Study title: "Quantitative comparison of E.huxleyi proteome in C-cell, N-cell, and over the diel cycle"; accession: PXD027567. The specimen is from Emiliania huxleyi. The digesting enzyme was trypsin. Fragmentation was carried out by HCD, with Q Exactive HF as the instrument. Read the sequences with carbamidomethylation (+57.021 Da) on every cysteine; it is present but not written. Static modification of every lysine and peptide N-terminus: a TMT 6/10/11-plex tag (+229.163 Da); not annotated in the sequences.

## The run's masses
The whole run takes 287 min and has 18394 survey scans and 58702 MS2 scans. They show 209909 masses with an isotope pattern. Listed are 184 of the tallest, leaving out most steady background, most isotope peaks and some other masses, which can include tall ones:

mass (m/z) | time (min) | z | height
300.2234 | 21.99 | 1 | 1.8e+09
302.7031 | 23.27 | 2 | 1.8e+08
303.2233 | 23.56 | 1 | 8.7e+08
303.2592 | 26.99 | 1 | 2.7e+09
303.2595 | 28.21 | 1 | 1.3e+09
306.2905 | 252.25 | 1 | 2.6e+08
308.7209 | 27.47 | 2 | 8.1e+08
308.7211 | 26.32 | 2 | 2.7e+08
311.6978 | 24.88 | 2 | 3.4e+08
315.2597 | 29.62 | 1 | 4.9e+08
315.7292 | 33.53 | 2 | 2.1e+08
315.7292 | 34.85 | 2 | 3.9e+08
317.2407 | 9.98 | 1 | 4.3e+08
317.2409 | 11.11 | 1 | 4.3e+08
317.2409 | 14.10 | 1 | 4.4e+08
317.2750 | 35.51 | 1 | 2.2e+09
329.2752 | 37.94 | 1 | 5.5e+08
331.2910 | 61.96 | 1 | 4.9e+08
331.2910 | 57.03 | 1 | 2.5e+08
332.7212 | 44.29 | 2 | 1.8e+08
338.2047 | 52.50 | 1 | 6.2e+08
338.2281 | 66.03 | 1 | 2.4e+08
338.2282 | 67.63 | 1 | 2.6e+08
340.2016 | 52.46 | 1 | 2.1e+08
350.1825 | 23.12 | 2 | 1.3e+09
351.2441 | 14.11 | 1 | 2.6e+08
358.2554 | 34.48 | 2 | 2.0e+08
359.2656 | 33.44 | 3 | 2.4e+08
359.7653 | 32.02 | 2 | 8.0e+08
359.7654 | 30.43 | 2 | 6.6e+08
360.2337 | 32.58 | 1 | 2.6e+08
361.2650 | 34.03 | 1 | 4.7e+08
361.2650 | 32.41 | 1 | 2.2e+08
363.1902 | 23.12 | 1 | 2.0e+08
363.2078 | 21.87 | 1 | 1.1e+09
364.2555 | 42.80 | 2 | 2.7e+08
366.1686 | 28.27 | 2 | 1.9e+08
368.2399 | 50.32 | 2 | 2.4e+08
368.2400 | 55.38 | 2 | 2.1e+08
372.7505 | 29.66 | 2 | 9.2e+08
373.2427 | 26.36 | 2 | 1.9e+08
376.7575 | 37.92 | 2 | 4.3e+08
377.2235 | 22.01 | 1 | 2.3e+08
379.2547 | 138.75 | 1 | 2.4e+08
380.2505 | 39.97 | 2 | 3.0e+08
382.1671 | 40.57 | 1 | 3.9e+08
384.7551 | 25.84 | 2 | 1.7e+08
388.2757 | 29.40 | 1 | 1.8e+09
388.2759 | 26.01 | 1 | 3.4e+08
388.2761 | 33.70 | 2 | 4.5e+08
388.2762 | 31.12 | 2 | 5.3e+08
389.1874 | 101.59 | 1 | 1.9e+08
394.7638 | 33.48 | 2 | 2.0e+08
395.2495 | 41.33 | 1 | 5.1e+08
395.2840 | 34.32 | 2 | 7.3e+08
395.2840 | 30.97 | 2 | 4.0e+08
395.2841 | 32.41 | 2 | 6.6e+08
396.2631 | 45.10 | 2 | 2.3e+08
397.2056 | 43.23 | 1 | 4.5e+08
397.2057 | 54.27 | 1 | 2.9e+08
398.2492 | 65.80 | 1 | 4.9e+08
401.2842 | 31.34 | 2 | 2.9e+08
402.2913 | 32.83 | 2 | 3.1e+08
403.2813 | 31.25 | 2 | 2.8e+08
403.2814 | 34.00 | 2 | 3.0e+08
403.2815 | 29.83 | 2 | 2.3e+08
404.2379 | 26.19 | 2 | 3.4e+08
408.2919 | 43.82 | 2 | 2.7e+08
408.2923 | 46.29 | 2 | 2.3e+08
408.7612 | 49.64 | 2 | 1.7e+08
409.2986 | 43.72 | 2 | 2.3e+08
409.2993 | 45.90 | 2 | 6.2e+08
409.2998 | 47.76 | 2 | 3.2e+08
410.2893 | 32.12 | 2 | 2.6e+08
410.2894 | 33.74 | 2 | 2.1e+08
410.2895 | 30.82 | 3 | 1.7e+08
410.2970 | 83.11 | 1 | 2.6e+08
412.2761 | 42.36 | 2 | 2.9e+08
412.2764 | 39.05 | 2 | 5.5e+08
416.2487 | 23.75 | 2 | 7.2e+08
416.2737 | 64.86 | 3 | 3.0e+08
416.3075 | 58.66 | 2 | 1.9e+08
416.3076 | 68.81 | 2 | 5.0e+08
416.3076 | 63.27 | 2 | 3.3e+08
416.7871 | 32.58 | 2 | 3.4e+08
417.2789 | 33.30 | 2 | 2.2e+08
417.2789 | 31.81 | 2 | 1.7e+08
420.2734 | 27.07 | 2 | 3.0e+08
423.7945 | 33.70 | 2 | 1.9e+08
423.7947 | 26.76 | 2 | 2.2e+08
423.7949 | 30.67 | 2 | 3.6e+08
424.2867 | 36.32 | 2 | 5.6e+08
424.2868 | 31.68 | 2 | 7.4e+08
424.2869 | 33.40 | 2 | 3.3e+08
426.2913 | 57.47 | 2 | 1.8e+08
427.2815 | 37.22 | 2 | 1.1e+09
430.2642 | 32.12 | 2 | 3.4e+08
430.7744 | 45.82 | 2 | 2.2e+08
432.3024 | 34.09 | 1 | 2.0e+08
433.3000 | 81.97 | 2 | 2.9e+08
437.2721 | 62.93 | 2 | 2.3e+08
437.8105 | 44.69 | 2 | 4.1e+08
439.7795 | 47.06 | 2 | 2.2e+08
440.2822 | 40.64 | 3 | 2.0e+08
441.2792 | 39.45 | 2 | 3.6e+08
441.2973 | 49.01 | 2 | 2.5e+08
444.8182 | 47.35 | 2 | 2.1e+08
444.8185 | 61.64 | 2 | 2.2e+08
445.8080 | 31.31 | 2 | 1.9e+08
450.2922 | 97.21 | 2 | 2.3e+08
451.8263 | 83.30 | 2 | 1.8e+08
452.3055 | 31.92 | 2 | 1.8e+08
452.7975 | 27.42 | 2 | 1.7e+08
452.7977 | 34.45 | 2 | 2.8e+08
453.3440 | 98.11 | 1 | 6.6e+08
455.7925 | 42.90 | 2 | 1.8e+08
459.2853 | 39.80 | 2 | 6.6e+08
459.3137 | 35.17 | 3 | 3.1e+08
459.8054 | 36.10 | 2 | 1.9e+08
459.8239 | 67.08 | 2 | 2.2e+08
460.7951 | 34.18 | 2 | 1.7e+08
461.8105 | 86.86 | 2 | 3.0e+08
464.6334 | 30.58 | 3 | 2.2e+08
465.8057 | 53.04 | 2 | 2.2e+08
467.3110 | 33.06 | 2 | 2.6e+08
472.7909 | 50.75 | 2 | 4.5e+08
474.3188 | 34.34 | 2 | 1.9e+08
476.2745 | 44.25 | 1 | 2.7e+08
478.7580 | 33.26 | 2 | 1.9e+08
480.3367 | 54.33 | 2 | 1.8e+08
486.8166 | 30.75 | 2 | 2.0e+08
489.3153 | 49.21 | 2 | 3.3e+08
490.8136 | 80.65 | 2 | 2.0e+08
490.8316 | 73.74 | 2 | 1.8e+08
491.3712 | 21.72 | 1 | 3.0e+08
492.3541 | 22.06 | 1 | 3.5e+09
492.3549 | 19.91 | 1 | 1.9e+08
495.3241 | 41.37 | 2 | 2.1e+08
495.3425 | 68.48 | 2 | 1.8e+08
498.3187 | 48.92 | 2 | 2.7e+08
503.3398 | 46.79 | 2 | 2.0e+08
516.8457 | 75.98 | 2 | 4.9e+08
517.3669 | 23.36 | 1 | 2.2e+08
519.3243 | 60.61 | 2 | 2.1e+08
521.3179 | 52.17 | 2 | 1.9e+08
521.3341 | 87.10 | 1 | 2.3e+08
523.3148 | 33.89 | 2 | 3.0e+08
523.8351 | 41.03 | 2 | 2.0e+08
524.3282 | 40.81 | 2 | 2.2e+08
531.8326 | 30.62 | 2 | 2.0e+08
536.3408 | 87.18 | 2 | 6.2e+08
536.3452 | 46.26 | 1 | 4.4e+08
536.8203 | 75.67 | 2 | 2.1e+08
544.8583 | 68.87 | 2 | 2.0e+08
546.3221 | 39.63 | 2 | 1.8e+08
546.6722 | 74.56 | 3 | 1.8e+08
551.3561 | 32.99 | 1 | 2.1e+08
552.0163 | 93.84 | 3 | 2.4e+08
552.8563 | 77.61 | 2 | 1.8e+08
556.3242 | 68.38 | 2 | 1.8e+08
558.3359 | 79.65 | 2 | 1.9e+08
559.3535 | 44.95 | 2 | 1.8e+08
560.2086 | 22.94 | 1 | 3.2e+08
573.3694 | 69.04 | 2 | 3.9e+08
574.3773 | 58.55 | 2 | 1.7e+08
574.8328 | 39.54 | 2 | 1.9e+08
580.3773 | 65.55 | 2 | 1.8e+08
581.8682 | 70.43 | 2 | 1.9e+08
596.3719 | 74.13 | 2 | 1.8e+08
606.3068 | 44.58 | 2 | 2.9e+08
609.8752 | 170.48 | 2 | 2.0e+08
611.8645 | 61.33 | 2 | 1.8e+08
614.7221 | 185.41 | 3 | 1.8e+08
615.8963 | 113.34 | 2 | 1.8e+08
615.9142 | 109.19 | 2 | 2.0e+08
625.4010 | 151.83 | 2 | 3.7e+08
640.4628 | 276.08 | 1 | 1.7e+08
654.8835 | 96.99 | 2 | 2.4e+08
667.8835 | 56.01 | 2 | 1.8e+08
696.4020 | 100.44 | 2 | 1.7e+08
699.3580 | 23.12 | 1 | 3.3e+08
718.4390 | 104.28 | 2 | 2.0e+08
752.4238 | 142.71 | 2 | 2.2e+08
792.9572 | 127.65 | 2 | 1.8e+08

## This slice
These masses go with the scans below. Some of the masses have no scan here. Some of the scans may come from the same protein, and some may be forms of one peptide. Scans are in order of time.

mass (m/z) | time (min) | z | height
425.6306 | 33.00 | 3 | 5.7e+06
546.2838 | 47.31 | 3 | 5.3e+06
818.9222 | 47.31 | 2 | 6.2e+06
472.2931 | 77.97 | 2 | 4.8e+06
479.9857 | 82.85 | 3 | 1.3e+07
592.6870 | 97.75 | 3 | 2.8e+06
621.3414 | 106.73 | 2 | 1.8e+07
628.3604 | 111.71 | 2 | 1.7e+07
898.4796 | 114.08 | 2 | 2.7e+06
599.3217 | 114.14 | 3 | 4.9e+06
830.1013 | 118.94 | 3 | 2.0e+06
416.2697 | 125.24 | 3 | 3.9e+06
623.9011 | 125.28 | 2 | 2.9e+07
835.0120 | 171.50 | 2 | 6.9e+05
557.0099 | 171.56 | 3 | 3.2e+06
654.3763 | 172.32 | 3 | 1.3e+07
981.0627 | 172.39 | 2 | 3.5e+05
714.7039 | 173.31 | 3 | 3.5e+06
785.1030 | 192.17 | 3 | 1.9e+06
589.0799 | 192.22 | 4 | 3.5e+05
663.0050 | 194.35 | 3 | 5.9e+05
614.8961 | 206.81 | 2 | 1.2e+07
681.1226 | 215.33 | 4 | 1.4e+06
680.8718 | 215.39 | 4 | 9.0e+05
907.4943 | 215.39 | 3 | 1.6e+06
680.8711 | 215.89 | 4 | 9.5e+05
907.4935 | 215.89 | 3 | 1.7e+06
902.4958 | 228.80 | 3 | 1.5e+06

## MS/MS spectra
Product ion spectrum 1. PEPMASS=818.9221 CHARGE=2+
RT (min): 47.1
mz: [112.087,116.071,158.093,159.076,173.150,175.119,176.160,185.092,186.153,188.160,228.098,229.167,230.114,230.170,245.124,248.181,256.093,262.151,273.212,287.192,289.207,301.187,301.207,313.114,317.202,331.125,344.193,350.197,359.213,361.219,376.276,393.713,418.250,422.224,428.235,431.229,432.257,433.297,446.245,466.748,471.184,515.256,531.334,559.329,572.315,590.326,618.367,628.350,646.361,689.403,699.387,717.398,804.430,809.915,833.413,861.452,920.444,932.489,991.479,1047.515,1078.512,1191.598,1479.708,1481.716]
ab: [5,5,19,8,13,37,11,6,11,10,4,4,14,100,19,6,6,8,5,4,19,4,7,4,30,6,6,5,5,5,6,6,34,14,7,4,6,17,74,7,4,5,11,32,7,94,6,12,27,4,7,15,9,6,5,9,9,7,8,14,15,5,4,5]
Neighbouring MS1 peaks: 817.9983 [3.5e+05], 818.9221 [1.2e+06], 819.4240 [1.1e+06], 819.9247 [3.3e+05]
Best candidate: SELSASGADSAAVSR [confident]
Protein: Acetyl-CoA carboxylase (EHUX00137_LOCUS42096, A0A7S3X210)
Annotated peaks: 175.119 is y1 | 262.151 is y2 | 361.219 is y3 | 432.257 is y4 | 590.326 is y6 | 833.413 is y9 | 920.444 is y10 | 991.479 is y11 | 1078.512 is y12 | 1191.598 is y13 | 317.202 is b1 | 446.245 is b2 | 559.329 is b3 | 646.361 is b4 | 717.398 is b5 | 804.430 is b6 | 861.452 is b7 | 932.489 is b8 | 1047.515 is b9 | 158.093 is y1-NH3 | 245.124 is y2-NH3 | 344.193 is y3-NH3 | 572.315 is y6-H2O | 428.235 is b2-H2O | 628.350 is b4-H2O | 699.387 is b5-H2O | 289.207 is a1 | 418.250 is a2 | 531.334 is a3 | 618.367 is a4 | 689.403 is a5 | 809.915 is parent-H2O 2+ | 159.076 is SA internal | 230.114 is SAA internal | 331.125 is SGAD internal | 112.087 is R-NH3 immonium | 230.170 is cleaved tag

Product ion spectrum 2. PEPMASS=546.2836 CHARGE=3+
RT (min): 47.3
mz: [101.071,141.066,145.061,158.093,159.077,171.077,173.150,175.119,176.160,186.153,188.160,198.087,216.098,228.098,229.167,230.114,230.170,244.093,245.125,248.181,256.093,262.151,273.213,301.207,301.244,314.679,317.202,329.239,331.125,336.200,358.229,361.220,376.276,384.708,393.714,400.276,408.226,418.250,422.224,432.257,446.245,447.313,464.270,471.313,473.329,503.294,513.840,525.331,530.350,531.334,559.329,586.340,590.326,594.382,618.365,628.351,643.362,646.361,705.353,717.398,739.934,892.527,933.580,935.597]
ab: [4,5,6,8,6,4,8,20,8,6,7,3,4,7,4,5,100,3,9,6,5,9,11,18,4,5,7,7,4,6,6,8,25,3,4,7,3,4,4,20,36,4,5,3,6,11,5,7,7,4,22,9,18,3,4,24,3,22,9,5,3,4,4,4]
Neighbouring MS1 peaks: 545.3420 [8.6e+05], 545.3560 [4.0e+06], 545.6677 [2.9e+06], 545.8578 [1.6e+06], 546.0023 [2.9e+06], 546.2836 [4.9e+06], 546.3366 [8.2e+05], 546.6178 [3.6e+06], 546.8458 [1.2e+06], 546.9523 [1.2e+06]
The same neutral mass as scan 1, in a different charge state and at about the same time. The peaks in common include scan 1's b3, b4, b5, y1, y2, y3, y4 and y6.
Best candidate: SELSASGADSAAVSR [confident]
Protein: Acetyl-CoA carboxylase (EHUX00137_LOCUS42096, A0A7S3X210)
Annotated peaks: 175.119 is y1 | 262.151 is y2 | 361.220 is y3 | 432.257 is y4 | 503.294 is y5 | 590.326 is y6 | 705.353 is y7 | 317.202 is b1 | 446.245 is b2 | 559.329 is b3 | 646.361 is b4 | 717.398 is b5 | 158.093 is y1-NH3 | 245.125 is y2-NH3 | 628.351 is b4-H2O | 418.250 is a2 | 531.334 is a3 | 618.365 is a4 | 198.087 is ASG-H2O internal | 216.098 is ASG internal | 230.114 is SAA internal | 244.093 is GAD internal | 331.125 is SGAD internal | 230.170 is cleaved tag

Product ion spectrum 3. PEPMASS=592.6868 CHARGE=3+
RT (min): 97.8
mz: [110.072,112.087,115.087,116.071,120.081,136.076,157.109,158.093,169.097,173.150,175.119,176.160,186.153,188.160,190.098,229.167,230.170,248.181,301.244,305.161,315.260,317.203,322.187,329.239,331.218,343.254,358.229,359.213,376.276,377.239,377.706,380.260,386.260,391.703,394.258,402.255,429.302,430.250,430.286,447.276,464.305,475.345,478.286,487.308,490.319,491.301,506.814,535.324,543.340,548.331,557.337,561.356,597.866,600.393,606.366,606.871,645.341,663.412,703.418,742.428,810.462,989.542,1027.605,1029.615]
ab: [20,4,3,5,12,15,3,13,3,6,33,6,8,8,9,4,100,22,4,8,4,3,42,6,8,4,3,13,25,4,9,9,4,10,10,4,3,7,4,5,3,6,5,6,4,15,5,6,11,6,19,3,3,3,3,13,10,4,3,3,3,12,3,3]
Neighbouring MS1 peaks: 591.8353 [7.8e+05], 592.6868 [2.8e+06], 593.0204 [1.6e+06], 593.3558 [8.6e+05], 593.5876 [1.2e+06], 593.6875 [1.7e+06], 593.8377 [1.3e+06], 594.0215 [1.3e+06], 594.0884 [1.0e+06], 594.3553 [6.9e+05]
Best candidate: EAKPAGTVIEFR [confident]
Protein: Acetyl-CoA carboxylase (EHUX00137_LOCUS42096, A0A7S3X210)
Annotated peaks: 175.119 is y1 | 322.187 is y2 | 989.542 is y9 | 359.213 is b1 | 430.250 is b2 | 394.258 is b3 2+ | 506.814 is b6 2+ | 557.337 is b7 2+ | 606.871 is b8 2+ | 663.412 is b9 2+ | 157.109 is y1-H2O | 158.093 is y1-NH3 | 305.161 is y2-NH3 | 548.331 is b7-H2O 2+ | 597.866 is b8-H2O 2+ | 331.218 is a1 | 402.255 is a2 | 112.087 is R-NH3 immonium | 120.081 is F immonium | 230.170 is cleaved tag

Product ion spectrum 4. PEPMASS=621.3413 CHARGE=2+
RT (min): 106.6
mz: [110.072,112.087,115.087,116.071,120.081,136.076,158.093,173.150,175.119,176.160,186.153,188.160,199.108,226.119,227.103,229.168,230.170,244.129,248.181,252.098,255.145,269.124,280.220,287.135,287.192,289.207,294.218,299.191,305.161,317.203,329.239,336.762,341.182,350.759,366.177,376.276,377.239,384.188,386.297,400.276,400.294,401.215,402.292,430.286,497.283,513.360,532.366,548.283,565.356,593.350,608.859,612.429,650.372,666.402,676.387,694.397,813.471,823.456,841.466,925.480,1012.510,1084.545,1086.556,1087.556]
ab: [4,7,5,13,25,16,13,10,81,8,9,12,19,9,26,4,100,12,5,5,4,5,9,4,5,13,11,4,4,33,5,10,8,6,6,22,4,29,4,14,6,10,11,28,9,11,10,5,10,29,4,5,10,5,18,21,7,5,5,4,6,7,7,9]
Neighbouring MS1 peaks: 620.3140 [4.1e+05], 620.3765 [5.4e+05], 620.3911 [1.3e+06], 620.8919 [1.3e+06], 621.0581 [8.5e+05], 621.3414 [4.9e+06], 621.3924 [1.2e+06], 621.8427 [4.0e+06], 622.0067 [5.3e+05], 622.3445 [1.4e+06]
Best candidate: SLYTFPER [confident]
Protein: Acetyl-CoA carboxylase (EHUX00137_LOCUS42096, A0A7S3X210)
Annotated peaks: 175.119 is y1 | 401.215 is y3 | 548.283 is y4 | 925.480 is y7 | 317.203 is b1 | 430.286 is b2 | 593.350 is b3 | 694.397 is b4 | 841.466 is b5 | 158.093 is y1-NH3 | 287.135 is y2-NH3 | 384.188 is y3-NH3 | 676.387 is b4-H2O | 823.456 is b5-H2O | 289.207 is a1 | 402.292 is a2 | 565.356 is a3 | 666.402 is a4 | 813.471 is a5 | 199.108 is PE-CO internal | 227.103 is PE internal | 112.087 is R-NH3 immonium | 120.081 is F immonium | 136.076 is Y immonium | 230.170 is cleaved tag

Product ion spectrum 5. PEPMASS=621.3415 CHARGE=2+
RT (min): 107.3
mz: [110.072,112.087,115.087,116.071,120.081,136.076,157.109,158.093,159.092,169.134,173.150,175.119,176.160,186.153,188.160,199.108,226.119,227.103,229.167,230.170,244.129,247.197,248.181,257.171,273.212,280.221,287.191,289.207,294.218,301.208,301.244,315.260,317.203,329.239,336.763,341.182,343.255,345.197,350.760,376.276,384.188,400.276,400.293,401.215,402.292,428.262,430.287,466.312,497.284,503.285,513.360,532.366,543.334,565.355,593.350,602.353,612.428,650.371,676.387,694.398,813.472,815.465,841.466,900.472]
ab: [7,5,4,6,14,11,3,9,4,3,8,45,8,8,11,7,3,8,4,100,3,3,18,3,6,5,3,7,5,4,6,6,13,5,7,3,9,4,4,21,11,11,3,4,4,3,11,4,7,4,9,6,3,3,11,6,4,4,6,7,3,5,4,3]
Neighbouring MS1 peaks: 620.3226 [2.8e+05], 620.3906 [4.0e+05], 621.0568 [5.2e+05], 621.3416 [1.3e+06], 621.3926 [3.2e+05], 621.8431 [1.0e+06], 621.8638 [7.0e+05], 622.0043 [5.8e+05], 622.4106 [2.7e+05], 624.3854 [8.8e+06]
The same precursor as scan 4. Shared peaks include scan 4's b1, b2, b3, b4, b5, y1 and y3.
Best candidate: SLYTFPER [confident]
Protein: Acetyl-CoA carboxylase (EHUX00137_LOCUS42096, A0A7S3X210)
Annotated peaks: 175.119 is y1 | 401.215 is y3 | 317.203 is b1 | 430.287 is b2 | 593.350 is b3 | 694.398 is b4 | 841.466 is b5 | 157.109 is y1-H2O | 158.093 is y1-NH3 | 384.188 is y3-NH3 | 676.387 is b4-H2O | 289.207 is a1 | 402.292 is a2 | 565.355 is a3 | 813.472 is a5 | 112.087 is R-NH3 immonium | 120.081 is F immonium | 136.076 is Y immonium | 230.170 is cleaved tag

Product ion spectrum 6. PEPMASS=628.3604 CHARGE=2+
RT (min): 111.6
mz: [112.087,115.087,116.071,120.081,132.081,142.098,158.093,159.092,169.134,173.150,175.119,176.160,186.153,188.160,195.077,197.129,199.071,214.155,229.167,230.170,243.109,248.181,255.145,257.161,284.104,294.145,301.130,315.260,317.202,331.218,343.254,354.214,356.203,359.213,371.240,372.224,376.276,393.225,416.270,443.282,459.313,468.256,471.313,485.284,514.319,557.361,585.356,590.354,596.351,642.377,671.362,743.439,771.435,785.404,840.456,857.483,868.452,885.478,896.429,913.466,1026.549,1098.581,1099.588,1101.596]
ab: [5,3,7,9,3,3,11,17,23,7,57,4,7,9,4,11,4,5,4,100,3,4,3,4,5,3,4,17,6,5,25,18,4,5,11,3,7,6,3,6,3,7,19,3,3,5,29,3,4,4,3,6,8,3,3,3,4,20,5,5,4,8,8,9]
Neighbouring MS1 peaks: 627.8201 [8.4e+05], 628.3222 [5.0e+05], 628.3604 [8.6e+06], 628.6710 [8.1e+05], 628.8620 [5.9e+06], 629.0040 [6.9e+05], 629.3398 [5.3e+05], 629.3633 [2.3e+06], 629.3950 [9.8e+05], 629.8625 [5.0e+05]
Best candidate: LQNWNPVR [confident]
Protein: Acetyl-CoA carboxylase (EHUX00137_LOCUS42096, A0A7S3X210)
Annotated peaks: 175.119 is y1 | 371.240 is y3 | 485.284 is y4 | 671.362 is y5 | 785.404 is y6 | 913.466 is y7 | 343.254 is b1 | 471.313 is b2 | 585.356 is b3 | 771.435 is b4 | 885.478 is b5 | 158.093 is y1-NH3 | 257.161 is y2-NH3 | 354.214 is y3-NH3 | 468.256 is y4-NH3 | 868.452 is b5-NH3 | 315.260 is a1 | 557.361 is a3 | 743.439 is a4 | 857.483 is a5 | 169.134 is PV-CO internal | 197.129 is PV internal | 243.109 is QN internal | 301.130 is NW internal | 112.087 is R-NH3 immonium | 159.092 is W immonium | 230.170 is cleaved tag

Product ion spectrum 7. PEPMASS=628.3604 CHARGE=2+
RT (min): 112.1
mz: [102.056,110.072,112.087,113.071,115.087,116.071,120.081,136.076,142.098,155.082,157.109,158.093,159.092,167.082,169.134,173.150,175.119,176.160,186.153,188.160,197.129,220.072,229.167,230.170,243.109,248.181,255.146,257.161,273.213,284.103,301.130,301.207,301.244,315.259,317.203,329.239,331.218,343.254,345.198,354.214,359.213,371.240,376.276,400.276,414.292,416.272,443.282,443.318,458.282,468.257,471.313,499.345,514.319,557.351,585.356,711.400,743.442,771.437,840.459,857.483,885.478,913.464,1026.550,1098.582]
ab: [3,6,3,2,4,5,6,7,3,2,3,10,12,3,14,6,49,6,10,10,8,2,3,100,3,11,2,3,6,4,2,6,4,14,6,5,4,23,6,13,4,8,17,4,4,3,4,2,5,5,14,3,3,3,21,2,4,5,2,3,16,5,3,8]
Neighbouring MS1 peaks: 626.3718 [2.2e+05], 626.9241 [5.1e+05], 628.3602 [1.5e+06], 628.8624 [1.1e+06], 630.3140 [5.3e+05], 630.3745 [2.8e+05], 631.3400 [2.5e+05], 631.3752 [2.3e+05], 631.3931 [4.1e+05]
The same precursor as scan 6. Shared peaks include that scan's b1, b2, b3, b4, b5, y1, y3 and y7.
Best candidate: LQNWNPVR [confident]
Protein: Acetyl-CoA carboxylase (EHUX00137_LOCUS42096, A0A7S3X210)
Annotated peaks: 175.119 is y1 | 371.240 is y3 | 913.464 is y7 | 343.254 is b1 | 471.313 is b2 | 585.356 is b3 | 771.437 is b4 | 885.478 is b5 | 157.109 is y1-H2O | 158.093 is y1-NH3 | 257.161 is y2-NH3 | 354.214 is y3-NH3 | 468.257 is y4-NH3 | 315.259 is a1 | 443.318 is a2 | 743.442 is a4 | 857.483 is a5 | 112.087 is R-NH3 immonium | 159.092 is W immonium | 230.170 is cleaved tag

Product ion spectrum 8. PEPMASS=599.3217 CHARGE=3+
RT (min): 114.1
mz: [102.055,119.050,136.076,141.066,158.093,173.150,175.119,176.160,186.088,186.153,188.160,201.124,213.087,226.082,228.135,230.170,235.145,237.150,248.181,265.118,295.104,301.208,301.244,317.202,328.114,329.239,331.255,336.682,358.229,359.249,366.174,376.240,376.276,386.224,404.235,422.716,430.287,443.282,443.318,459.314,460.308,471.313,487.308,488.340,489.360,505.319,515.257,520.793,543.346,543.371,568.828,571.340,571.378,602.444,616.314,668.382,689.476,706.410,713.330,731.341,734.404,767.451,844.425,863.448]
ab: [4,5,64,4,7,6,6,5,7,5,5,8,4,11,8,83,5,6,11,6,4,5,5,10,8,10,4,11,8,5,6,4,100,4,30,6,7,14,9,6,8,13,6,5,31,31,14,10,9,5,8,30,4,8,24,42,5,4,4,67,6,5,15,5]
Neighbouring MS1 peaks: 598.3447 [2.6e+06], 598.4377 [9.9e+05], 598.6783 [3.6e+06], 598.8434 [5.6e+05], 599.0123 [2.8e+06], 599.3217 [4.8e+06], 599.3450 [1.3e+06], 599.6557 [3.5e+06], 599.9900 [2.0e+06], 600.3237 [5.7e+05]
Best candidate: SSPDDLNAVYEK [confident]
Protein: Acetyl-CoA carboxylase (EHUX00137_LOCUS42096, A0A7S3X210)
Annotated peaks: 376.276 is y1 | 505.319 is y2 | 668.382 is y3 | 767.451 is y4 | 317.202 is b1 | 404.235 is b2 | 616.314 is b4 | 731.341 is b5 | 844.425 is b6 | 359.249 is y1-NH3 | 487.308 is y2-H2O | 386.224 is b2-H2O | 713.330 is b5-H2O | 376.240 is a2 | 158.093 is NA-CO internal | 186.088 is NA internal | 213.087 is PD internal | 228.135 is LN internal | 328.114 is PDD internal | 102.055 is E immonium | 136.076 is Y immonium | 230.170 is cleaved tag

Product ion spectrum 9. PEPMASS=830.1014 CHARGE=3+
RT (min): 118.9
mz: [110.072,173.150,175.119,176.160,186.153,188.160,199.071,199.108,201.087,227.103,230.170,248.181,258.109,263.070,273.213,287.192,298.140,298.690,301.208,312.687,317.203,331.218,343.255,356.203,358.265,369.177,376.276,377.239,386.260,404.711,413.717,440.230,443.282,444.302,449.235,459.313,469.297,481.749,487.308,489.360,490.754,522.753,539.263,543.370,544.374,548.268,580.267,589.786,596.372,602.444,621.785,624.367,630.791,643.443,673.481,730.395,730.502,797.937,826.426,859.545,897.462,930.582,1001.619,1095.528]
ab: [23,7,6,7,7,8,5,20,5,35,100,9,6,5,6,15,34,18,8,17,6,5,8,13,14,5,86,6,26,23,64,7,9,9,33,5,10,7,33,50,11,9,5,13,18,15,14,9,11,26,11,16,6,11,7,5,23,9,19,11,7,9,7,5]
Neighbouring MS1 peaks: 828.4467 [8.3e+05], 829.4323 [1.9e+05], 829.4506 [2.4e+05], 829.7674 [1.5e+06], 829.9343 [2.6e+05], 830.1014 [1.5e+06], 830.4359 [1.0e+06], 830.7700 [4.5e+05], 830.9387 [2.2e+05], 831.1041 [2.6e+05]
Best candidate: GVTHSDAM[Oxidation]DTPEAAEGALLK with an M+1 precursor [confident]
Protein: Acetyl-CoA carboxylase (EHUX00137_LOCUS42096, A0A7S3X210)
Annotated peaks: 376.276 is y1 | 489.360 is y2 | 602.444 is y3 | 673.481 is y4 | 730.502 is y5 | 859.545 is y6 | 930.582 is y7 | 1001.619 is y8 | 287.192 is b1 | 386.260 is b2 | 487.308 is b3 | 624.367 is b4 | 312.687 is b4 2+ | 356.203 is b5 2+ | 826.426 is b6 | 413.717 is b6 2+ | 897.462 is b7 | 449.235 is b7 2+ | 522.753 is b8 2+ | 580.267 is b9 2+ | 630.791 is b10 2+ | 469.297 is b3-H2O | 404.711 is b6-H2O 2+ | 440.230 is b7-H2O 2+ | 1095.528 is b9-CH4SO | 621.785 is b10-H2O 2+ | 358.265 is a2 | 459.313 is a3 | 596.372 is a4 | 199.108 is TP internal | 201.087 is EA internal | 227.103 is PE internal | 258.109 is AEG internal | 263.070 is M[Oxidation]D internal | 298.140 is PEA internal | 369.177 is PEAA internal | 110.072 is H immonium | 230.170 is cleaved tag

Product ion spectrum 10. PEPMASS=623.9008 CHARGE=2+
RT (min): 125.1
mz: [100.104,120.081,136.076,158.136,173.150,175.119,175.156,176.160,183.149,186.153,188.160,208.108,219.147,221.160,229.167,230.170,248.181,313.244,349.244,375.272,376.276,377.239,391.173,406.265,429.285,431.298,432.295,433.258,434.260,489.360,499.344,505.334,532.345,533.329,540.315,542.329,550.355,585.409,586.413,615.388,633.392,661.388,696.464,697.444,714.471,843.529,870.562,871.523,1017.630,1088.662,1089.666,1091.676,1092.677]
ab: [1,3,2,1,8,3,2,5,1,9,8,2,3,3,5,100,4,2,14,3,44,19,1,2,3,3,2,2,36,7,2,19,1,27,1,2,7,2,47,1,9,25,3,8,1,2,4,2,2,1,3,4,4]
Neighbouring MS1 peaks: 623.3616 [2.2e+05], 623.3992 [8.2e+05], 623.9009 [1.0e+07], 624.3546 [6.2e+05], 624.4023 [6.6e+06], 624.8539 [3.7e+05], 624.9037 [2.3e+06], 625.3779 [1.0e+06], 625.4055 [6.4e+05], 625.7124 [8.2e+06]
Best candidate: FGVQPLK [confident]
Protein: Acetyl-CoA carboxylase (EHUX00137_LOCUS42096, A0A7S3X210)
Annotated peaks: 376.276 is y1 | 489.360 is y2 | 586.413 is y3 | 714.471 is y4 | 870.562 is y6 | 377.239 is b1 | 434.260 is b2 | 533.329 is b3 | 661.388 is b4 | 871.523 is b6 | 696.464 is y4-H2O | 697.444 is y4-NH3 | 349.244 is a1 | 406.265 is a2 | 505.334 is a3 | 633.392 is a4 | 843.529 is a6 | 615.388 is parent-NH3 2+ | 120.081 is F immonium | 230.170 is cleaved tag

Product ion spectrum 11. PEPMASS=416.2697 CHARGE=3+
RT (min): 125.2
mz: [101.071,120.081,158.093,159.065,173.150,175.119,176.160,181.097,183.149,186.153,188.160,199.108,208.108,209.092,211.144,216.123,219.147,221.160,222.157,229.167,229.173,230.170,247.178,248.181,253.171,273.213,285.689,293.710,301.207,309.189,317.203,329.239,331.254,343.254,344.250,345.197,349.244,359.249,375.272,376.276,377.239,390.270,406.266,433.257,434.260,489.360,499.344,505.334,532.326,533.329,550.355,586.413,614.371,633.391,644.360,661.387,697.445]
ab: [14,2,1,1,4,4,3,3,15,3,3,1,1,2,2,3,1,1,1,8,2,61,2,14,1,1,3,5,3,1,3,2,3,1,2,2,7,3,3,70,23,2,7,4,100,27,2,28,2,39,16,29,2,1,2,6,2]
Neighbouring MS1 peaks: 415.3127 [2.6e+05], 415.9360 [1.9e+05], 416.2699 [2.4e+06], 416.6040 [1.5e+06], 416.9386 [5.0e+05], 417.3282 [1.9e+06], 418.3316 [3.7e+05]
Same neutral mass as scan 10, in a different charge state and at about the same time. Recurring here: scan 10's b1, b2, b3, b4, y1, y2 and y3.
Best candidate: FGVQPLK [confident]
Protein: Acetyl-CoA carboxylase (EHUX00137_LOCUS42096, A0A7S3X210)
Annotated peaks: 376.276 is y1 | 489.360 is y2 | 586.413 is y3 | 293.710 is y3 2+ | 377.239 is b1 | 434.260 is b2 | 533.329 is b3 | 661.387 is b4 | 359.249 is y1-NH3 | 697.445 is y4-NH3 | 644.360 is b4-NH3 | 349.244 is a1 | 406.266 is a2 | 505.334 is a3 | 633.391 is a4 | 183.149 is PL-CO internal | 211.144 is PL internal | 101.071 is Q immonium | 120.081 is F immonium | 230.170 is cleaved tag

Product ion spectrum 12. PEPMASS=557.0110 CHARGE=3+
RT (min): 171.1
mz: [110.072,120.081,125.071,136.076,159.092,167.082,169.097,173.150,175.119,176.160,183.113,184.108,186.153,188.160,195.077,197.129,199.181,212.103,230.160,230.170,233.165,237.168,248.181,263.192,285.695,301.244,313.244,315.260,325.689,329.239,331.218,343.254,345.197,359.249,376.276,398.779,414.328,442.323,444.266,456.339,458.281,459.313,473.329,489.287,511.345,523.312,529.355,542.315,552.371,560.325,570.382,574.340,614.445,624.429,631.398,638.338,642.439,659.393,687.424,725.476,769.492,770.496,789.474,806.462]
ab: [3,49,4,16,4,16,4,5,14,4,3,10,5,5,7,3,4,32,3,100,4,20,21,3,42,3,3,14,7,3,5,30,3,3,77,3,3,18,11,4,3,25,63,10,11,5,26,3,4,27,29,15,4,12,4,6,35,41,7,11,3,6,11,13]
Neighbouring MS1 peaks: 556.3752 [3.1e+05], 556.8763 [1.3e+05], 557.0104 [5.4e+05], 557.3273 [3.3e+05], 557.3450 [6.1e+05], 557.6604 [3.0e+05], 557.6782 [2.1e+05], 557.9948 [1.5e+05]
Best candidate: LVSLM[Oxidation]VPNPPK [confident]
Protein: Acetyl-CoA carboxylase (EHUX00137_LOCUS42096, A0A7S3X210)
Annotated peaks: 376.276 is y1 | 473.329 is y2 | 237.168 is y2 2+ | 570.382 is y3 | 285.695 is y3 2+ | 343.254 is b1 | 442.323 is b2 | 529.355 is b3 | 642.439 is b4 | 789.474 is b5 | 359.249 is y1-NH3 | 552.371 is y3-H2O | 511.345 is b3-H2O | 624.429 is b4-H2O | 725.476 is b5-CH4SO | 315.260 is a1 | 414.328 is a2 | 614.445 is a4 | 184.108 is PN-CO internal | 197.129 is VP internal | 212.103 is PN internal | 230.170 is cleaved tag

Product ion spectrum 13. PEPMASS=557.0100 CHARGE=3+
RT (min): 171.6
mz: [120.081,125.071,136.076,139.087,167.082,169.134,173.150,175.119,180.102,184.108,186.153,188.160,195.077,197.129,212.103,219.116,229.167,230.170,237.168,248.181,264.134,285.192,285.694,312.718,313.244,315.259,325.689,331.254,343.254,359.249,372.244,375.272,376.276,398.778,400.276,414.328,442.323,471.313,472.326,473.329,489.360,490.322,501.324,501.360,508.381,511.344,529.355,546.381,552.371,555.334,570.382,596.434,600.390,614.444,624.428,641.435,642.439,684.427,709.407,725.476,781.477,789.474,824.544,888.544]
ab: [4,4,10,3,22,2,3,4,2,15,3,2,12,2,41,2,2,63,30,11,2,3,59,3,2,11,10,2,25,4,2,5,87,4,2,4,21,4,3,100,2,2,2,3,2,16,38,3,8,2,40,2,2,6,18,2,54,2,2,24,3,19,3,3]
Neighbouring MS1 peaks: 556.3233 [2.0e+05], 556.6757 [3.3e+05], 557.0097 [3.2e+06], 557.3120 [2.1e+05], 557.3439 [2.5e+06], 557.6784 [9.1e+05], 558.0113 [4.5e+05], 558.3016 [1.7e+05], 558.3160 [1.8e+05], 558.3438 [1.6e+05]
The same precursor as scan 12. Shared peaks include that scan's b3, b4, b5, y1, y2, y2 2+, y3 and y3 2+.
Best candidate: LVSLM[Oxidation]VPNPPK [confident]
Protein: Acetyl-CoA carboxylase (EHUX00137_LOCUS42096, A0A7S3X210)
Annotated peaks: 376.276 is y1 | 473.329 is y2 | 237.168 is y2 2+ | 570.382 is y3 | 285.694 is y3 2+ | 684.427 is y4 | 781.477 is y5 | 343.254 is b1 | 442.323 is b2 | 529.355 is b3 | 642.439 is b4 | 789.474 is b5 | 888.544 is b6 | 359.249 is y1-NH3 | 552.371 is y3-H2O | 511.344 is b3-H2O | 624.428 is b4-H2O | 725.476 is b5-CH4SO | 824.544 is b6-CH4SO | 315.259 is a1 | 414.328 is a2 | 501.360 is a3 | 614.444 is a4 | 169.134 is VP-CO internal | 184.108 is PN-CO internal | 197.129 is VP internal | 212.103 is PN internal | 230.170 is cleaved tag

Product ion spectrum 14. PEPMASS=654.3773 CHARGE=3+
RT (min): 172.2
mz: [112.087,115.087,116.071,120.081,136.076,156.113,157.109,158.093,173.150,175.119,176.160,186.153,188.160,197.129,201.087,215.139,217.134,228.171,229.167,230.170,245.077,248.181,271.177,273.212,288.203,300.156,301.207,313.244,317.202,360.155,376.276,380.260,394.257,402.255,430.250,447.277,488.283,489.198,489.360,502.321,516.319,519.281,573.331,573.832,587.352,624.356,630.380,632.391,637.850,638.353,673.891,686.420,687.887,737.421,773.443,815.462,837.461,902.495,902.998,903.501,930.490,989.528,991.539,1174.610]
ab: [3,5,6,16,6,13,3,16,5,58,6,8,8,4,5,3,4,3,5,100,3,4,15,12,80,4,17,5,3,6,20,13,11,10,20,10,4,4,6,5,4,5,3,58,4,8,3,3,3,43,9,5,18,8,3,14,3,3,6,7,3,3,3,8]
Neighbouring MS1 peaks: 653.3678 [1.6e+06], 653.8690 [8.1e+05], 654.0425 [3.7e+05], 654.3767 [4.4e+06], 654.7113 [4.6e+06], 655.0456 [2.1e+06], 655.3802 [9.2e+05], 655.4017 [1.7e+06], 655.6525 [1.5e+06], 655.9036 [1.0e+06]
Best candidate: AEKPFDEVVAELR [confident]
Protein: Acetyl-CoA carboxylase (EHUX00137_LOCUS42096, A0A7S3X210)
Annotated peaks: 175.119 is y1 | 288.203 is y2 | 488.283 is y4 | 587.352 is y5 | 686.420 is y6 | 815.462 is y7 | 930.490 is y8 | 1174.610 is y10 | 301.207 is b1 | 430.250 is b2 | 394.257 is b3 2+ | 516.319 is b5 2+ | 573.832 is b6 2+ | 638.353 is b7 2+ | 687.887 is b8 2+ | 737.421 is b9 2+ | 837.461 is b11 2+ | 157.109 is y1-H2O | 158.093 is y1-NH3 | 271.177 is y2-NH3 | 273.212 is a1 | 402.255 is a2 | 201.087 is AE internal | 245.077 is DE internal | 300.156 is VAE internal | 360.155 is PFD internal | 489.198 is PFDE internal | 112.087 is R-NH3 immonium | 120.081 is F immonium | 230.170 is cleaved tag

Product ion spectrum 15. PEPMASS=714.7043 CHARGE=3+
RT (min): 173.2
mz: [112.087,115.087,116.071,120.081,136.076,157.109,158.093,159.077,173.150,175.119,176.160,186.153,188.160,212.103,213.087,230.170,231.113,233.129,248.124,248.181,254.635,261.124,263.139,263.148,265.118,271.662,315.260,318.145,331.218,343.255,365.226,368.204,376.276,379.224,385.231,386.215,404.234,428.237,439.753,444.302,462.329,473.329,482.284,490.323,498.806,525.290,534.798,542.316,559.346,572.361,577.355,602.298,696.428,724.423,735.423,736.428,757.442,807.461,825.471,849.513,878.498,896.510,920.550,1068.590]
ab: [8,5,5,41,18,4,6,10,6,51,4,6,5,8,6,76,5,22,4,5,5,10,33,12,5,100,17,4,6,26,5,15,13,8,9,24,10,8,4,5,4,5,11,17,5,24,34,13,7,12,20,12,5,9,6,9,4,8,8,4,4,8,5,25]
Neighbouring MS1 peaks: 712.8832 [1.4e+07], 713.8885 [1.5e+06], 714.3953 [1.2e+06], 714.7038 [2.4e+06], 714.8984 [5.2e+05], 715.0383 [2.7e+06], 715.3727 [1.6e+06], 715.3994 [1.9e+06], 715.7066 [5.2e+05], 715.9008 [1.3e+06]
Best candidate: LFSFTAANGFAEDPNRR [confident]
Protein: Acetyl-CoA carboxylase (EHUX00137_LOCUS42096, A0A7S3X210)
Annotated peaks: 175.119 is y1 | 331.218 is y2 | 542.316 is y4 | 271.662 is y4 2+ | 343.255 is b1 | 490.323 is b2 | 577.355 is b3 | 724.423 is b4 | 825.471 is b5 | 896.510 is b6 | 157.109 is y1-H2O | 158.093 is y1-NH3 | 428.237 is y3-NH3 | 525.290 is y4-NH3 | 263.148 is y4-NH3 2+ | 559.346 is b3-H2O | 807.461 is b5-H2O | 878.498 is b6-H2O | 315.260 is a1 | 462.329 is a2 | 696.428 is a4 | 212.103 is PN internal | 213.087 is DP internal | 368.204 is PNR internal | 112.087 is R-NH3 immonium | 120.081 is F immonium | 230.170 is cleaved tag

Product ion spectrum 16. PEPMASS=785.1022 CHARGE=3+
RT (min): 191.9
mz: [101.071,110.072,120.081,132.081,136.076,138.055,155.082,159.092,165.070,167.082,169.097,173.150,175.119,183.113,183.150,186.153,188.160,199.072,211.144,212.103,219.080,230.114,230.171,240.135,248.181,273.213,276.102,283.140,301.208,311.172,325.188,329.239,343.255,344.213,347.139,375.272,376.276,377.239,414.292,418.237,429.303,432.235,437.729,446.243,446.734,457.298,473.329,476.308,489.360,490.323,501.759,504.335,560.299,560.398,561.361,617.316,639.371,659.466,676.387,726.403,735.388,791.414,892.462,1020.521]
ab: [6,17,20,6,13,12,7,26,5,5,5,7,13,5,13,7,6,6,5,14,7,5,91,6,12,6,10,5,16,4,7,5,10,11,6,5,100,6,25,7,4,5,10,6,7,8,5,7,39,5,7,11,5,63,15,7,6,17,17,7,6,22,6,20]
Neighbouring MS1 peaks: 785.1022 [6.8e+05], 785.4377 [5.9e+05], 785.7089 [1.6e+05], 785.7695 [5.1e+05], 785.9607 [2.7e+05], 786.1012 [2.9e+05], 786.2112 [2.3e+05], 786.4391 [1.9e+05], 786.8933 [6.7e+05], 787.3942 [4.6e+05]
Best candidate: ALFDDTQVGTAAM[Oxidation]QVALK [confident]
Protein: Acetyl-CoA carboxylase (EHUX00137_LOCUS42096, A0A7S3X210)
Annotated peaks: 376.276 is y1 | 489.360 is y2 | 560.398 is y3 | 659.466 is y4 | 301.208 is b1 | 414.292 is b2 | 561.361 is b3 | 676.387 is b4 | 791.414 is b5 | 892.462 is b6 | 1020.521 is b7 | 273.213 is a1 | 212.103 is TQ-H2O internal | 219.080 is AM[Oxidation] internal | 230.114 is TQ internal | 276.102 is M[Oxidation]Q internal | 347.139 is AM[Oxidation]Q internal | 101.071 is Q immonium | 120.081 is F immonium | 230.171 is cleaved tag

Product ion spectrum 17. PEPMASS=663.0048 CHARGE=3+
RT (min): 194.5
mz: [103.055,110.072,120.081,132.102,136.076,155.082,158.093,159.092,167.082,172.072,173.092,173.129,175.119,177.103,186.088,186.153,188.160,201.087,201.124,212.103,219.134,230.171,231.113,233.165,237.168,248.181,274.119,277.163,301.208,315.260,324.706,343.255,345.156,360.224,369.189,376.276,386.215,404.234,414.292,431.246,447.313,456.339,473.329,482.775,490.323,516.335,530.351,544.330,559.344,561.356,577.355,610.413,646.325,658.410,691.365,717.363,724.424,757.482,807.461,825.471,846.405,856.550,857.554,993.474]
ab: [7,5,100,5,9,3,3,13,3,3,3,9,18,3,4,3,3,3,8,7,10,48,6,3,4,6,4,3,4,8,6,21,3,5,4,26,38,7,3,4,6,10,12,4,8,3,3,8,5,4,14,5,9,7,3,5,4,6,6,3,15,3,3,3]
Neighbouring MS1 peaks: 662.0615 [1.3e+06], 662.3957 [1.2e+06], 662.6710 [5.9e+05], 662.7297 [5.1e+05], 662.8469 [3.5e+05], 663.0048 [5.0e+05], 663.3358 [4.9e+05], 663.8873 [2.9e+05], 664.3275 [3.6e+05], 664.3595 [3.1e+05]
Best candidate: LFSFTAANGFAEDPNR with an M+1 precursor [probable]
Protein: Acetyl-CoA carboxylase (EHUX00137_LOCUS42096, A0A7S3X210)
Annotated peaks: 175.119 is y1 | 386.215 is y3 | 343.255 is b1 | 490.323 is b2 | 577.355 is b3 | 724.424 is b4 | 825.471 is b5 | 158.093 is y1-NH3 | 369.189 is y3-NH3 | 559.344 is b3-H2O | 807.461 is b5-H2O | 315.260 is a1 | 155.082 is TA-H2O internal | 172.072 is NG internal | 173.092 is TA internal | 186.088 is AN internal | 201.087 is AE internal | 212.103 is PN internal | 120.081 is F immonium | 230.171 is cleaved tag

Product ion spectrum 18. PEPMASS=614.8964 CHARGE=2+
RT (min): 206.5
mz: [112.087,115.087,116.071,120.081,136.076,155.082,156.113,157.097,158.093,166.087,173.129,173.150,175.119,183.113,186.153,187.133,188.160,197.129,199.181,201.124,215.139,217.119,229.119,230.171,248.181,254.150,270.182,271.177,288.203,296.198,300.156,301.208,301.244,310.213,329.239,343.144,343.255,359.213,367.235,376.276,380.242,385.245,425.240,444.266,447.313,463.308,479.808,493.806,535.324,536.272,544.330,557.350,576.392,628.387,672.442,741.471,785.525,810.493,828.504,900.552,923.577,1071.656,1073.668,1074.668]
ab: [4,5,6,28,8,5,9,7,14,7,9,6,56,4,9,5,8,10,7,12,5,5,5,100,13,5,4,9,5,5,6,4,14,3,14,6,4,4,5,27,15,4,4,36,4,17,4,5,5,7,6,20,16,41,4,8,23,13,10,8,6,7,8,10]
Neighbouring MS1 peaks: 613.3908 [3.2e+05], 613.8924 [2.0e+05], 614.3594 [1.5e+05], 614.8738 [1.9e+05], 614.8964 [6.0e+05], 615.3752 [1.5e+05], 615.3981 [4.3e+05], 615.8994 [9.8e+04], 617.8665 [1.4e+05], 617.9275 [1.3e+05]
Best candidate: VDLAISLLR [confident]
Protein: Acetyl-CoA carboxylase (EHUX00137_LOCUS42096, A0A7S3X210)
Annotated peaks: 175.119 is y1 | 288.203 is y2 | 301.208 is y5 2+ | 672.442 is y6 | 785.525 is y7 | 900.552 is y8 | 329.239 is b1 | 444.266 is b2 | 557.350 is b3 | 628.387 is b4 | 741.471 is b5 | 828.504 is b6 | 158.093 is y1-NH3 | 271.177 is y2-NH3 | 810.493 is b6-H2O | 923.577 is b7-H2O | 301.244 is a1 | 300.156 is DLA internal | 385.245 is LAIS internal | 112.087 is R-NH3 immonium | 230.171 is cleaved tag

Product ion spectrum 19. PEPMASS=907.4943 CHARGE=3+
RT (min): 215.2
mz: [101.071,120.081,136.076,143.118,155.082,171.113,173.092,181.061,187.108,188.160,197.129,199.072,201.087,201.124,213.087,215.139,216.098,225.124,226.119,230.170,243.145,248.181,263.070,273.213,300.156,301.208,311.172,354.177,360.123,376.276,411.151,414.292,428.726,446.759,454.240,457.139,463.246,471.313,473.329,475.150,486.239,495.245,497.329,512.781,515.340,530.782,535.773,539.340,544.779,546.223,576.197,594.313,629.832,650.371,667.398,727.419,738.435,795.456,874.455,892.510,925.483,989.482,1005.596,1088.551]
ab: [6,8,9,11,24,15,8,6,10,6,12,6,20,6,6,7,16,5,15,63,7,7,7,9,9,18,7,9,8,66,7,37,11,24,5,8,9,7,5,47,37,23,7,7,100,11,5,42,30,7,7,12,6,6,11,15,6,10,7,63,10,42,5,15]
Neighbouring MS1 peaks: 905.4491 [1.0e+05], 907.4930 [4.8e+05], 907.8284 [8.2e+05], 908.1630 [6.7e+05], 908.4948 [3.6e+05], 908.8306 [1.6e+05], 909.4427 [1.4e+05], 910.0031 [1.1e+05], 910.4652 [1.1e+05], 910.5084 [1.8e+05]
Best candidate: ALTPDM[Oxidation]DVVAEISQLPGAQYK [confident]
Protein: Acetyl-CoA carboxylase (EHUX00137_LOCUS42096, A0A7S3X210)
Annotated peaks: 376.276 is y1 | 539.340 is y2 | 667.398 is y3 | 738.435 is y4 | 795.456 is y5 | 892.510 is y6 | 446.759 is y6 2+ | 1005.596 is y7 | 301.208 is b1 | 414.292 is b2 | 515.340 is b3 | 727.419 is b5 | 874.455 is b6 | 989.482 is b7 | 1088.551 is b8 | 650.371 is y3-NH3 | 497.329 is b3-H2O | 925.483 is b7-CH4SO | 273.213 is a1 | 143.118 is VA-CO internal | 155.082 is PG internal | 171.113 is VA internal | 173.092 is AE-CO internal | 197.129 is LT-H2O internal | 201.087 is AE internal | 201.124 is IS internal | 213.087 is PD internal | 215.139 is LT internal | 216.098 is SQ internal | 226.119 is PGA internal | 263.070 is DM[Oxidation] internal | 300.156 is VAE internal | 354.177 is PGAQ internal | 360.123 is PDM[Oxidation] internal | 475.150 is PDM[Oxidation]D internal | 101.071 is Q immonium | 136.076 is Y immonium | 230.170 is cleaved tag

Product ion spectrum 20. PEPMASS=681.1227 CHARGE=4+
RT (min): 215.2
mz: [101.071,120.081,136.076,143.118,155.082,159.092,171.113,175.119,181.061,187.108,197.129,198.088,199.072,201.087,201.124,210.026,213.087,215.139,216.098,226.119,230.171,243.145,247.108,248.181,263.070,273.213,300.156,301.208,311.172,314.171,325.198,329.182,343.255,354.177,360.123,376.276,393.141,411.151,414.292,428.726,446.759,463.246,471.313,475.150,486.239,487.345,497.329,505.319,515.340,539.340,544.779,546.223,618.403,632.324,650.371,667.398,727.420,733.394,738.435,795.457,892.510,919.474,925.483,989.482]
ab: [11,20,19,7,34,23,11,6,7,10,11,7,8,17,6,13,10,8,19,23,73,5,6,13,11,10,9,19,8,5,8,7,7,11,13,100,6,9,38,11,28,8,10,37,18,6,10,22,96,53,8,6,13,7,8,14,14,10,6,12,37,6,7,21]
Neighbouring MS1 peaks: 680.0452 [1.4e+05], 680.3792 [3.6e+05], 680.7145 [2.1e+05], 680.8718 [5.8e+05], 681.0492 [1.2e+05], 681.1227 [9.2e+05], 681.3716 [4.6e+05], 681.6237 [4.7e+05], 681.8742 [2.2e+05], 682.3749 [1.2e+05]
Best candidate: ALTPDM[Oxidation]DVVAEISQLPGAQYK with an M+1 precursor [confident]
Protein: Acetyl-CoA carboxylase (EHUX00137_LOCUS42096, A0A7S3X210)
Annotated peaks: 376.276 is y1 | 539.340 is y2 | 667.398 is y3 | 738.435 is y4 | 795.457 is y5 | 892.510 is y6 | 446.759 is y6 2+ | 301.208 is b1 | 414.292 is b2 | 515.340 is b3 | 727.420 is b5 | 989.482 is b7 | 650.371 is y3-NH3 | 497.329 is b3-H2O | 925.483 is b7-CH4SO | 273.213 is a1 | 487.345 is a3 | 143.118 is VA-CO internal | 155.082 is PG internal | 171.113 is VA internal | 197.129 is LT-H2O internal | 198.088 is SQ-H2O internal | 201.087 is AE internal | 201.124 is IS internal | 213.087 is PD internal | 215.139 is LT internal | 216.098 is SQ internal | 226.119 is PGA internal | 263.070 is DM[Oxidation] internal | 300.156 is VAE internal | 311.172 is ISQ-H2O internal | 314.171 is DVV internal | 329.182 is ISQ internal | 354.177 is PGAQ internal | 360.123 is PDM[Oxidation] internal | 475.150 is PDM[Oxidation]D internal | 101.071 is Q immonium | 136.076 is Y immonium | 230.171 is cleaved tag

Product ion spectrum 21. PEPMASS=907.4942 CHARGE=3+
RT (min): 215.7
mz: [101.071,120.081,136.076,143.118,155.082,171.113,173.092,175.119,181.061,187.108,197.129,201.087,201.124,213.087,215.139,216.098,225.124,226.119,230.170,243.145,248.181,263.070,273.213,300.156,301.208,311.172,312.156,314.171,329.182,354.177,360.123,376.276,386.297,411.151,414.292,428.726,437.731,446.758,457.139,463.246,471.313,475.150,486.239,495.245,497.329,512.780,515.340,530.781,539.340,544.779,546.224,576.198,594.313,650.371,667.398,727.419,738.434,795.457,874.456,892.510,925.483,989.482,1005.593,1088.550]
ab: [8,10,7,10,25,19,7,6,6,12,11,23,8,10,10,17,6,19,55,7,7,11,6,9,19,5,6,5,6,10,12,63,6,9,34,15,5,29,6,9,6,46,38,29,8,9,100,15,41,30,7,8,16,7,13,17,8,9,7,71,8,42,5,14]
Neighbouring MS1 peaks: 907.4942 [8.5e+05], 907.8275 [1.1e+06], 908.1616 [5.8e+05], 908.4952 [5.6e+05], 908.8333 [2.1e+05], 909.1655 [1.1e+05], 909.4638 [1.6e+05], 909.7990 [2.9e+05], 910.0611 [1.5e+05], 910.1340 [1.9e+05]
Same precursor as scan 19. The peaks in common include that scan's y1, y2, y3, y4, y5, y6, y6 2+ and y7.
Best candidate: ALTPDM[Oxidation]DVVAEISQLPGAQYK [confident]
Protein: Acetyl-CoA carboxylase (EHUX00137_LOCUS42096, A0A7S3X210)
Annotated peaks: 376.276 is y1 | 539.340 is y2 | 667.398 is y3 | 738.434 is y4 | 795.457 is y5 | 892.510 is y6 | 446.758 is y6 2+ | 1005.593 is y7 | 301.208 is b1 | 414.292 is b2 | 515.340 is b3 | 727.419 is b5 | 874.456 is b6 | 989.482 is b7 | 1088.550 is b8 | 650.371 is y3-NH3 | 497.329 is b3-H2O | 925.483 is b7-CH4SO | 273.213 is a1 | 386.297 is a2 | 143.118 is VA-CO internal | 155.082 is PG internal | 171.113 is VA internal | 173.092 is AE-CO internal | 197.129 is LT-H2O internal | 201.087 is AE internal | 201.124 is IS internal | 213.087 is PD internal | 215.139 is LT internal | 216.098 is SQ internal | 226.119 is PGA internal | 263.070 is DM[Oxidation] internal | 300.156 is VAE internal | 311.172 is ISQ-H2O internal | 314.171 is DVV internal | 329.182 is ISQ internal | 354.177 is PGAQ internal | 360.123 is PDM[Oxidation] internal | 475.150 is PDM[Oxidation]D internal | 101.071 is Q immonium | 136.076 is Y immonium | 230.170 is cleaved tag

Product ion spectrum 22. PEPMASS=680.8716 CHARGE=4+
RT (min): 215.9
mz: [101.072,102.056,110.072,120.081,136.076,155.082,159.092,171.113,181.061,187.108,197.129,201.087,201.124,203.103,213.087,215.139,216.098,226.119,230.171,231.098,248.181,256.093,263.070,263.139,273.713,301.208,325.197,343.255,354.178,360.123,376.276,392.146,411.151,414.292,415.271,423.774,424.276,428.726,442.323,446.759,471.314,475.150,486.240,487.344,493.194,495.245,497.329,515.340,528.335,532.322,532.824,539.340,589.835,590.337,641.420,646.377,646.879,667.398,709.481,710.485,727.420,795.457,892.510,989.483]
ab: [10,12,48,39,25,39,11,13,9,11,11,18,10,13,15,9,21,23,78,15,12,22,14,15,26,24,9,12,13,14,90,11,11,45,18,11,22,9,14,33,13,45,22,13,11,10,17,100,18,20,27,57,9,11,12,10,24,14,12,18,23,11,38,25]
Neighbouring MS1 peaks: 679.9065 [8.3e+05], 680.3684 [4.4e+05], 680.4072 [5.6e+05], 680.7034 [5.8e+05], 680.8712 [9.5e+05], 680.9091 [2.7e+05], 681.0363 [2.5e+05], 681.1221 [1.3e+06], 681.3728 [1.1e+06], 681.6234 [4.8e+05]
Same neutral mass as scan 21, at another charge and at about the same time. Shared peaks include scan 21's b5, b7, y1, y2, y3, y5, y6 and y6 2+.
Best candidate: ALTPDM[Oxidation]DVVAEISQLPGAQYK [confident]
Protein: Acetyl-CoA carboxylase (EHUX00137_LOCUS42096, A0A7S3X210)
Annotated peaks: 376.276 is y1 | 539.340 is y2 | 667.398 is y3 | 795.457 is y5 | 892.510 is y6 | 446.759 is y6 2+ | 301.208 is b1 | 414.292 is b2 | 515.340 is b3 | 727.420 is b5 | 989.483 is b7 | 497.329 is b3-H2O | 487.344 is a3 | 226.119 is PGA internal | 354.178 is PGAQ internal | 360.123 is PDM[Oxidation] internal | 475.150 is PDM[Oxidation]D internal | 101.072 is Q immonium | 102.056 is E immonium | 136.076 is Y immonium | 230.171 is cleaved tag

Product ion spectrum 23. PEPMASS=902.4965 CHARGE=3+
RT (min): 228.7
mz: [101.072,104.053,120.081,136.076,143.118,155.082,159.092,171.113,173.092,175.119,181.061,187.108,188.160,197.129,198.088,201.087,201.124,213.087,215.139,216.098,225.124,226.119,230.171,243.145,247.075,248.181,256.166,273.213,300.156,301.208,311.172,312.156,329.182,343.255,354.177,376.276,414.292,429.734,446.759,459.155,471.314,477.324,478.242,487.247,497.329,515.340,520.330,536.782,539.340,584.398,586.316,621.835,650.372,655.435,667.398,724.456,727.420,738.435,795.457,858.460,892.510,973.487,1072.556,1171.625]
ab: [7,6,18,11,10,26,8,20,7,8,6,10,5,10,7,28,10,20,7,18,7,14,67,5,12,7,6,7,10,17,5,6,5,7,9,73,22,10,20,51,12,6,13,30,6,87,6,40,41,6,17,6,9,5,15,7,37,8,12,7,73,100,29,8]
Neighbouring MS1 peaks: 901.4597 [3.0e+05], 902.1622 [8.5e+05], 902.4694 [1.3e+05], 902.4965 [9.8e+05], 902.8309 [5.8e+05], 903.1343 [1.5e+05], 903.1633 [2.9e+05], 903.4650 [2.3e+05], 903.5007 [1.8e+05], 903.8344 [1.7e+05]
Best candidate: ALTPDMDVVAEISQLPGAQYK with an M+1 precursor [confident]
Protein: Acetyl-CoA carboxylase (EHUX00137_LOCUS42096, A0A7S3X210)
Annotated peaks: 376.276 is y1 | 539.340 is y2 | 667.398 is y3 | 738.435 is y4 | 795.457 is y5 | 892.510 is y6 | 446.759 is y6 2+ | 301.208 is b1 | 414.292 is b2 | 515.340 is b3 | 727.420 is b5 | 858.460 is b6 | 973.487 is b7 | 1072.556 is b8 | 1171.625 is b9 | 650.372 is y3-NH3 | 497.329 is b3-H2O | 273.213 is a1 | 143.118 is VA-CO internal | 155.082 is PG internal | 171.113 is VA internal | 173.092 is AE-CO internal | 197.129 is LT-H2O internal | 198.088 is SQ-H2O internal | 201.087 is AE internal | 201.124 is IS internal | 213.087 is PD internal | 215.139 is LT internal | 216.098 is SQ internal | 226.119 is PGA internal | 247.075 is DM internal | 300.156 is VAE internal | 311.172 is ISQ-H2O internal | 329.182 is ISQ internal | 354.177 is PGAQ internal | 459.155 is PDMD internal | 101.072 is Q immonium | 104.053 is M immonium | 136.076 is Y immonium | 230.171 is cleaved tag

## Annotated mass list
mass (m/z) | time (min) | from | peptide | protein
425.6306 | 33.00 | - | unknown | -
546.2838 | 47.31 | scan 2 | SELSASGADSAAVSR | Acetyl-CoA carboxylase (A0A7S3X210)
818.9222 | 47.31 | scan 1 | SELSASGADSAAVSR | Acetyl-CoA carboxylase (A0A7S3X210)
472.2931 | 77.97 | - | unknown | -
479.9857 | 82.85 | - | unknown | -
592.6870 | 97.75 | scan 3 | EAKPAGTVIEFR | Acetyl-CoA carboxylase (A0A7S3X210)
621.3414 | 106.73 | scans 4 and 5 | SLYTFPER | Acetyl-CoA carboxylase (A0A7S3X210)
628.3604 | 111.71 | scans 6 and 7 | LQNWNPVR | Acetyl-CoA carboxylase (A0A7S3X210)
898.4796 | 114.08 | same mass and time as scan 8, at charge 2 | SSPDDLNAVYEK | Acetyl-CoA carboxylase (A0A7S3X210)
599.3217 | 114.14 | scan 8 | SSPDDLNAVYEK | Acetyl-CoA carboxylase (A0A7S3X210)
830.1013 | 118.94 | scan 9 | GVTHSDAM[Oxidation]DTPEAAEGALLK with an M+1 precursor | Acetyl-CoA carboxylase (A0A7S3X210)
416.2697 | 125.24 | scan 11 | FGVQPLK | Acetyl-CoA carboxylase (A0A7S3X210)
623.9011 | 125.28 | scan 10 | FGVQPLK | Acetyl-CoA carboxylase (A0A7S3X210)
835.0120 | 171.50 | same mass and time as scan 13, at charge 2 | LVSLM[Oxidation]VPNPPK | Acetyl-CoA carboxylase (A0A7S3X210)
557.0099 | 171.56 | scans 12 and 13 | LVSLM[Oxidation]VPNPPK | Acetyl-CoA carboxylase (A0A7S3X210)
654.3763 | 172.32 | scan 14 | AEKPFDEVVAELR | Acetyl-CoA carboxylase (A0A7S3X210)
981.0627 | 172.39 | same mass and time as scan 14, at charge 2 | AEKPFDEVVAELR | Acetyl-CoA carboxylase (A0A7S3X210)
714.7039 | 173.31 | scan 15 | LFSFTAANGFAEDPNRR | Acetyl-CoA carboxylase (A0A7S3X210)
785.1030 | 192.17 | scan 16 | ALFDDTQVGTAAM[Oxidation]QVALK | Acetyl-CoA carboxylase (A0A7S3X210)
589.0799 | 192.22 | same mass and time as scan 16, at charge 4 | ALFDDTQVGTAAM[Oxidation]QVALK | Acetyl-CoA carboxylase (A0A7S3X210)
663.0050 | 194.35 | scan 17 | LFSFTAANGFAEDPNR with an M+1 precursor | Acetyl-CoA carboxylase (A0A7S3X210)
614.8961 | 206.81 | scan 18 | VDLAISLLR | Acetyl-CoA carboxylase (A0A7S3X210)
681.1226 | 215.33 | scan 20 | ALTPDM[Oxidation]DVVAEISQLPGAQYK with an M+1 precursor | Acetyl-CoA carboxylase (A0A7S3X210)
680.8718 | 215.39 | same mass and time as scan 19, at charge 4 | ALTPDM[Oxidation]DVVAEISQLPGAQYK | Acetyl-CoA carboxylase (A0A7S3X210)
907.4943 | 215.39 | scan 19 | ALTPDM[Oxidation]DVVAEISQLPGAQYK | Acetyl-CoA carboxylase (A0A7S3X210)
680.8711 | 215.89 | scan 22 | ALTPDM[Oxidation]DVVAEISQLPGAQYK | Acetyl-CoA carboxylase (A0A7S3X210)
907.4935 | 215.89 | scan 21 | ALTPDM[Oxidation]DVVAEISQLPGAQYK | Acetyl-CoA carboxylase (A0A7S3X210)
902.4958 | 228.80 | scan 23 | ALTPDMDVVAEISQLPGAQYK with an M+1 precursor | Acetyl-CoA carboxylase (A0A7S3X210)

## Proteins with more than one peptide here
- Scans 1, 2, 3, 4, 5, 6, 7, 8, 9, 10, 11, 12, 13, 14, 15, 16, 17, 18, 19, 20, 21, 22 and 23: 14 peptides of Acetyl-CoA carboxylase (EHUX00137_LOCUS42096, A0A7S3X210). These scans cover residues 997-1008, 1019-1063, 1077-1104, 1113-1130, 1145-1156, 1248-1258, 1262-1278, 1293-1300 and 1329-1348 of its 2008 residues.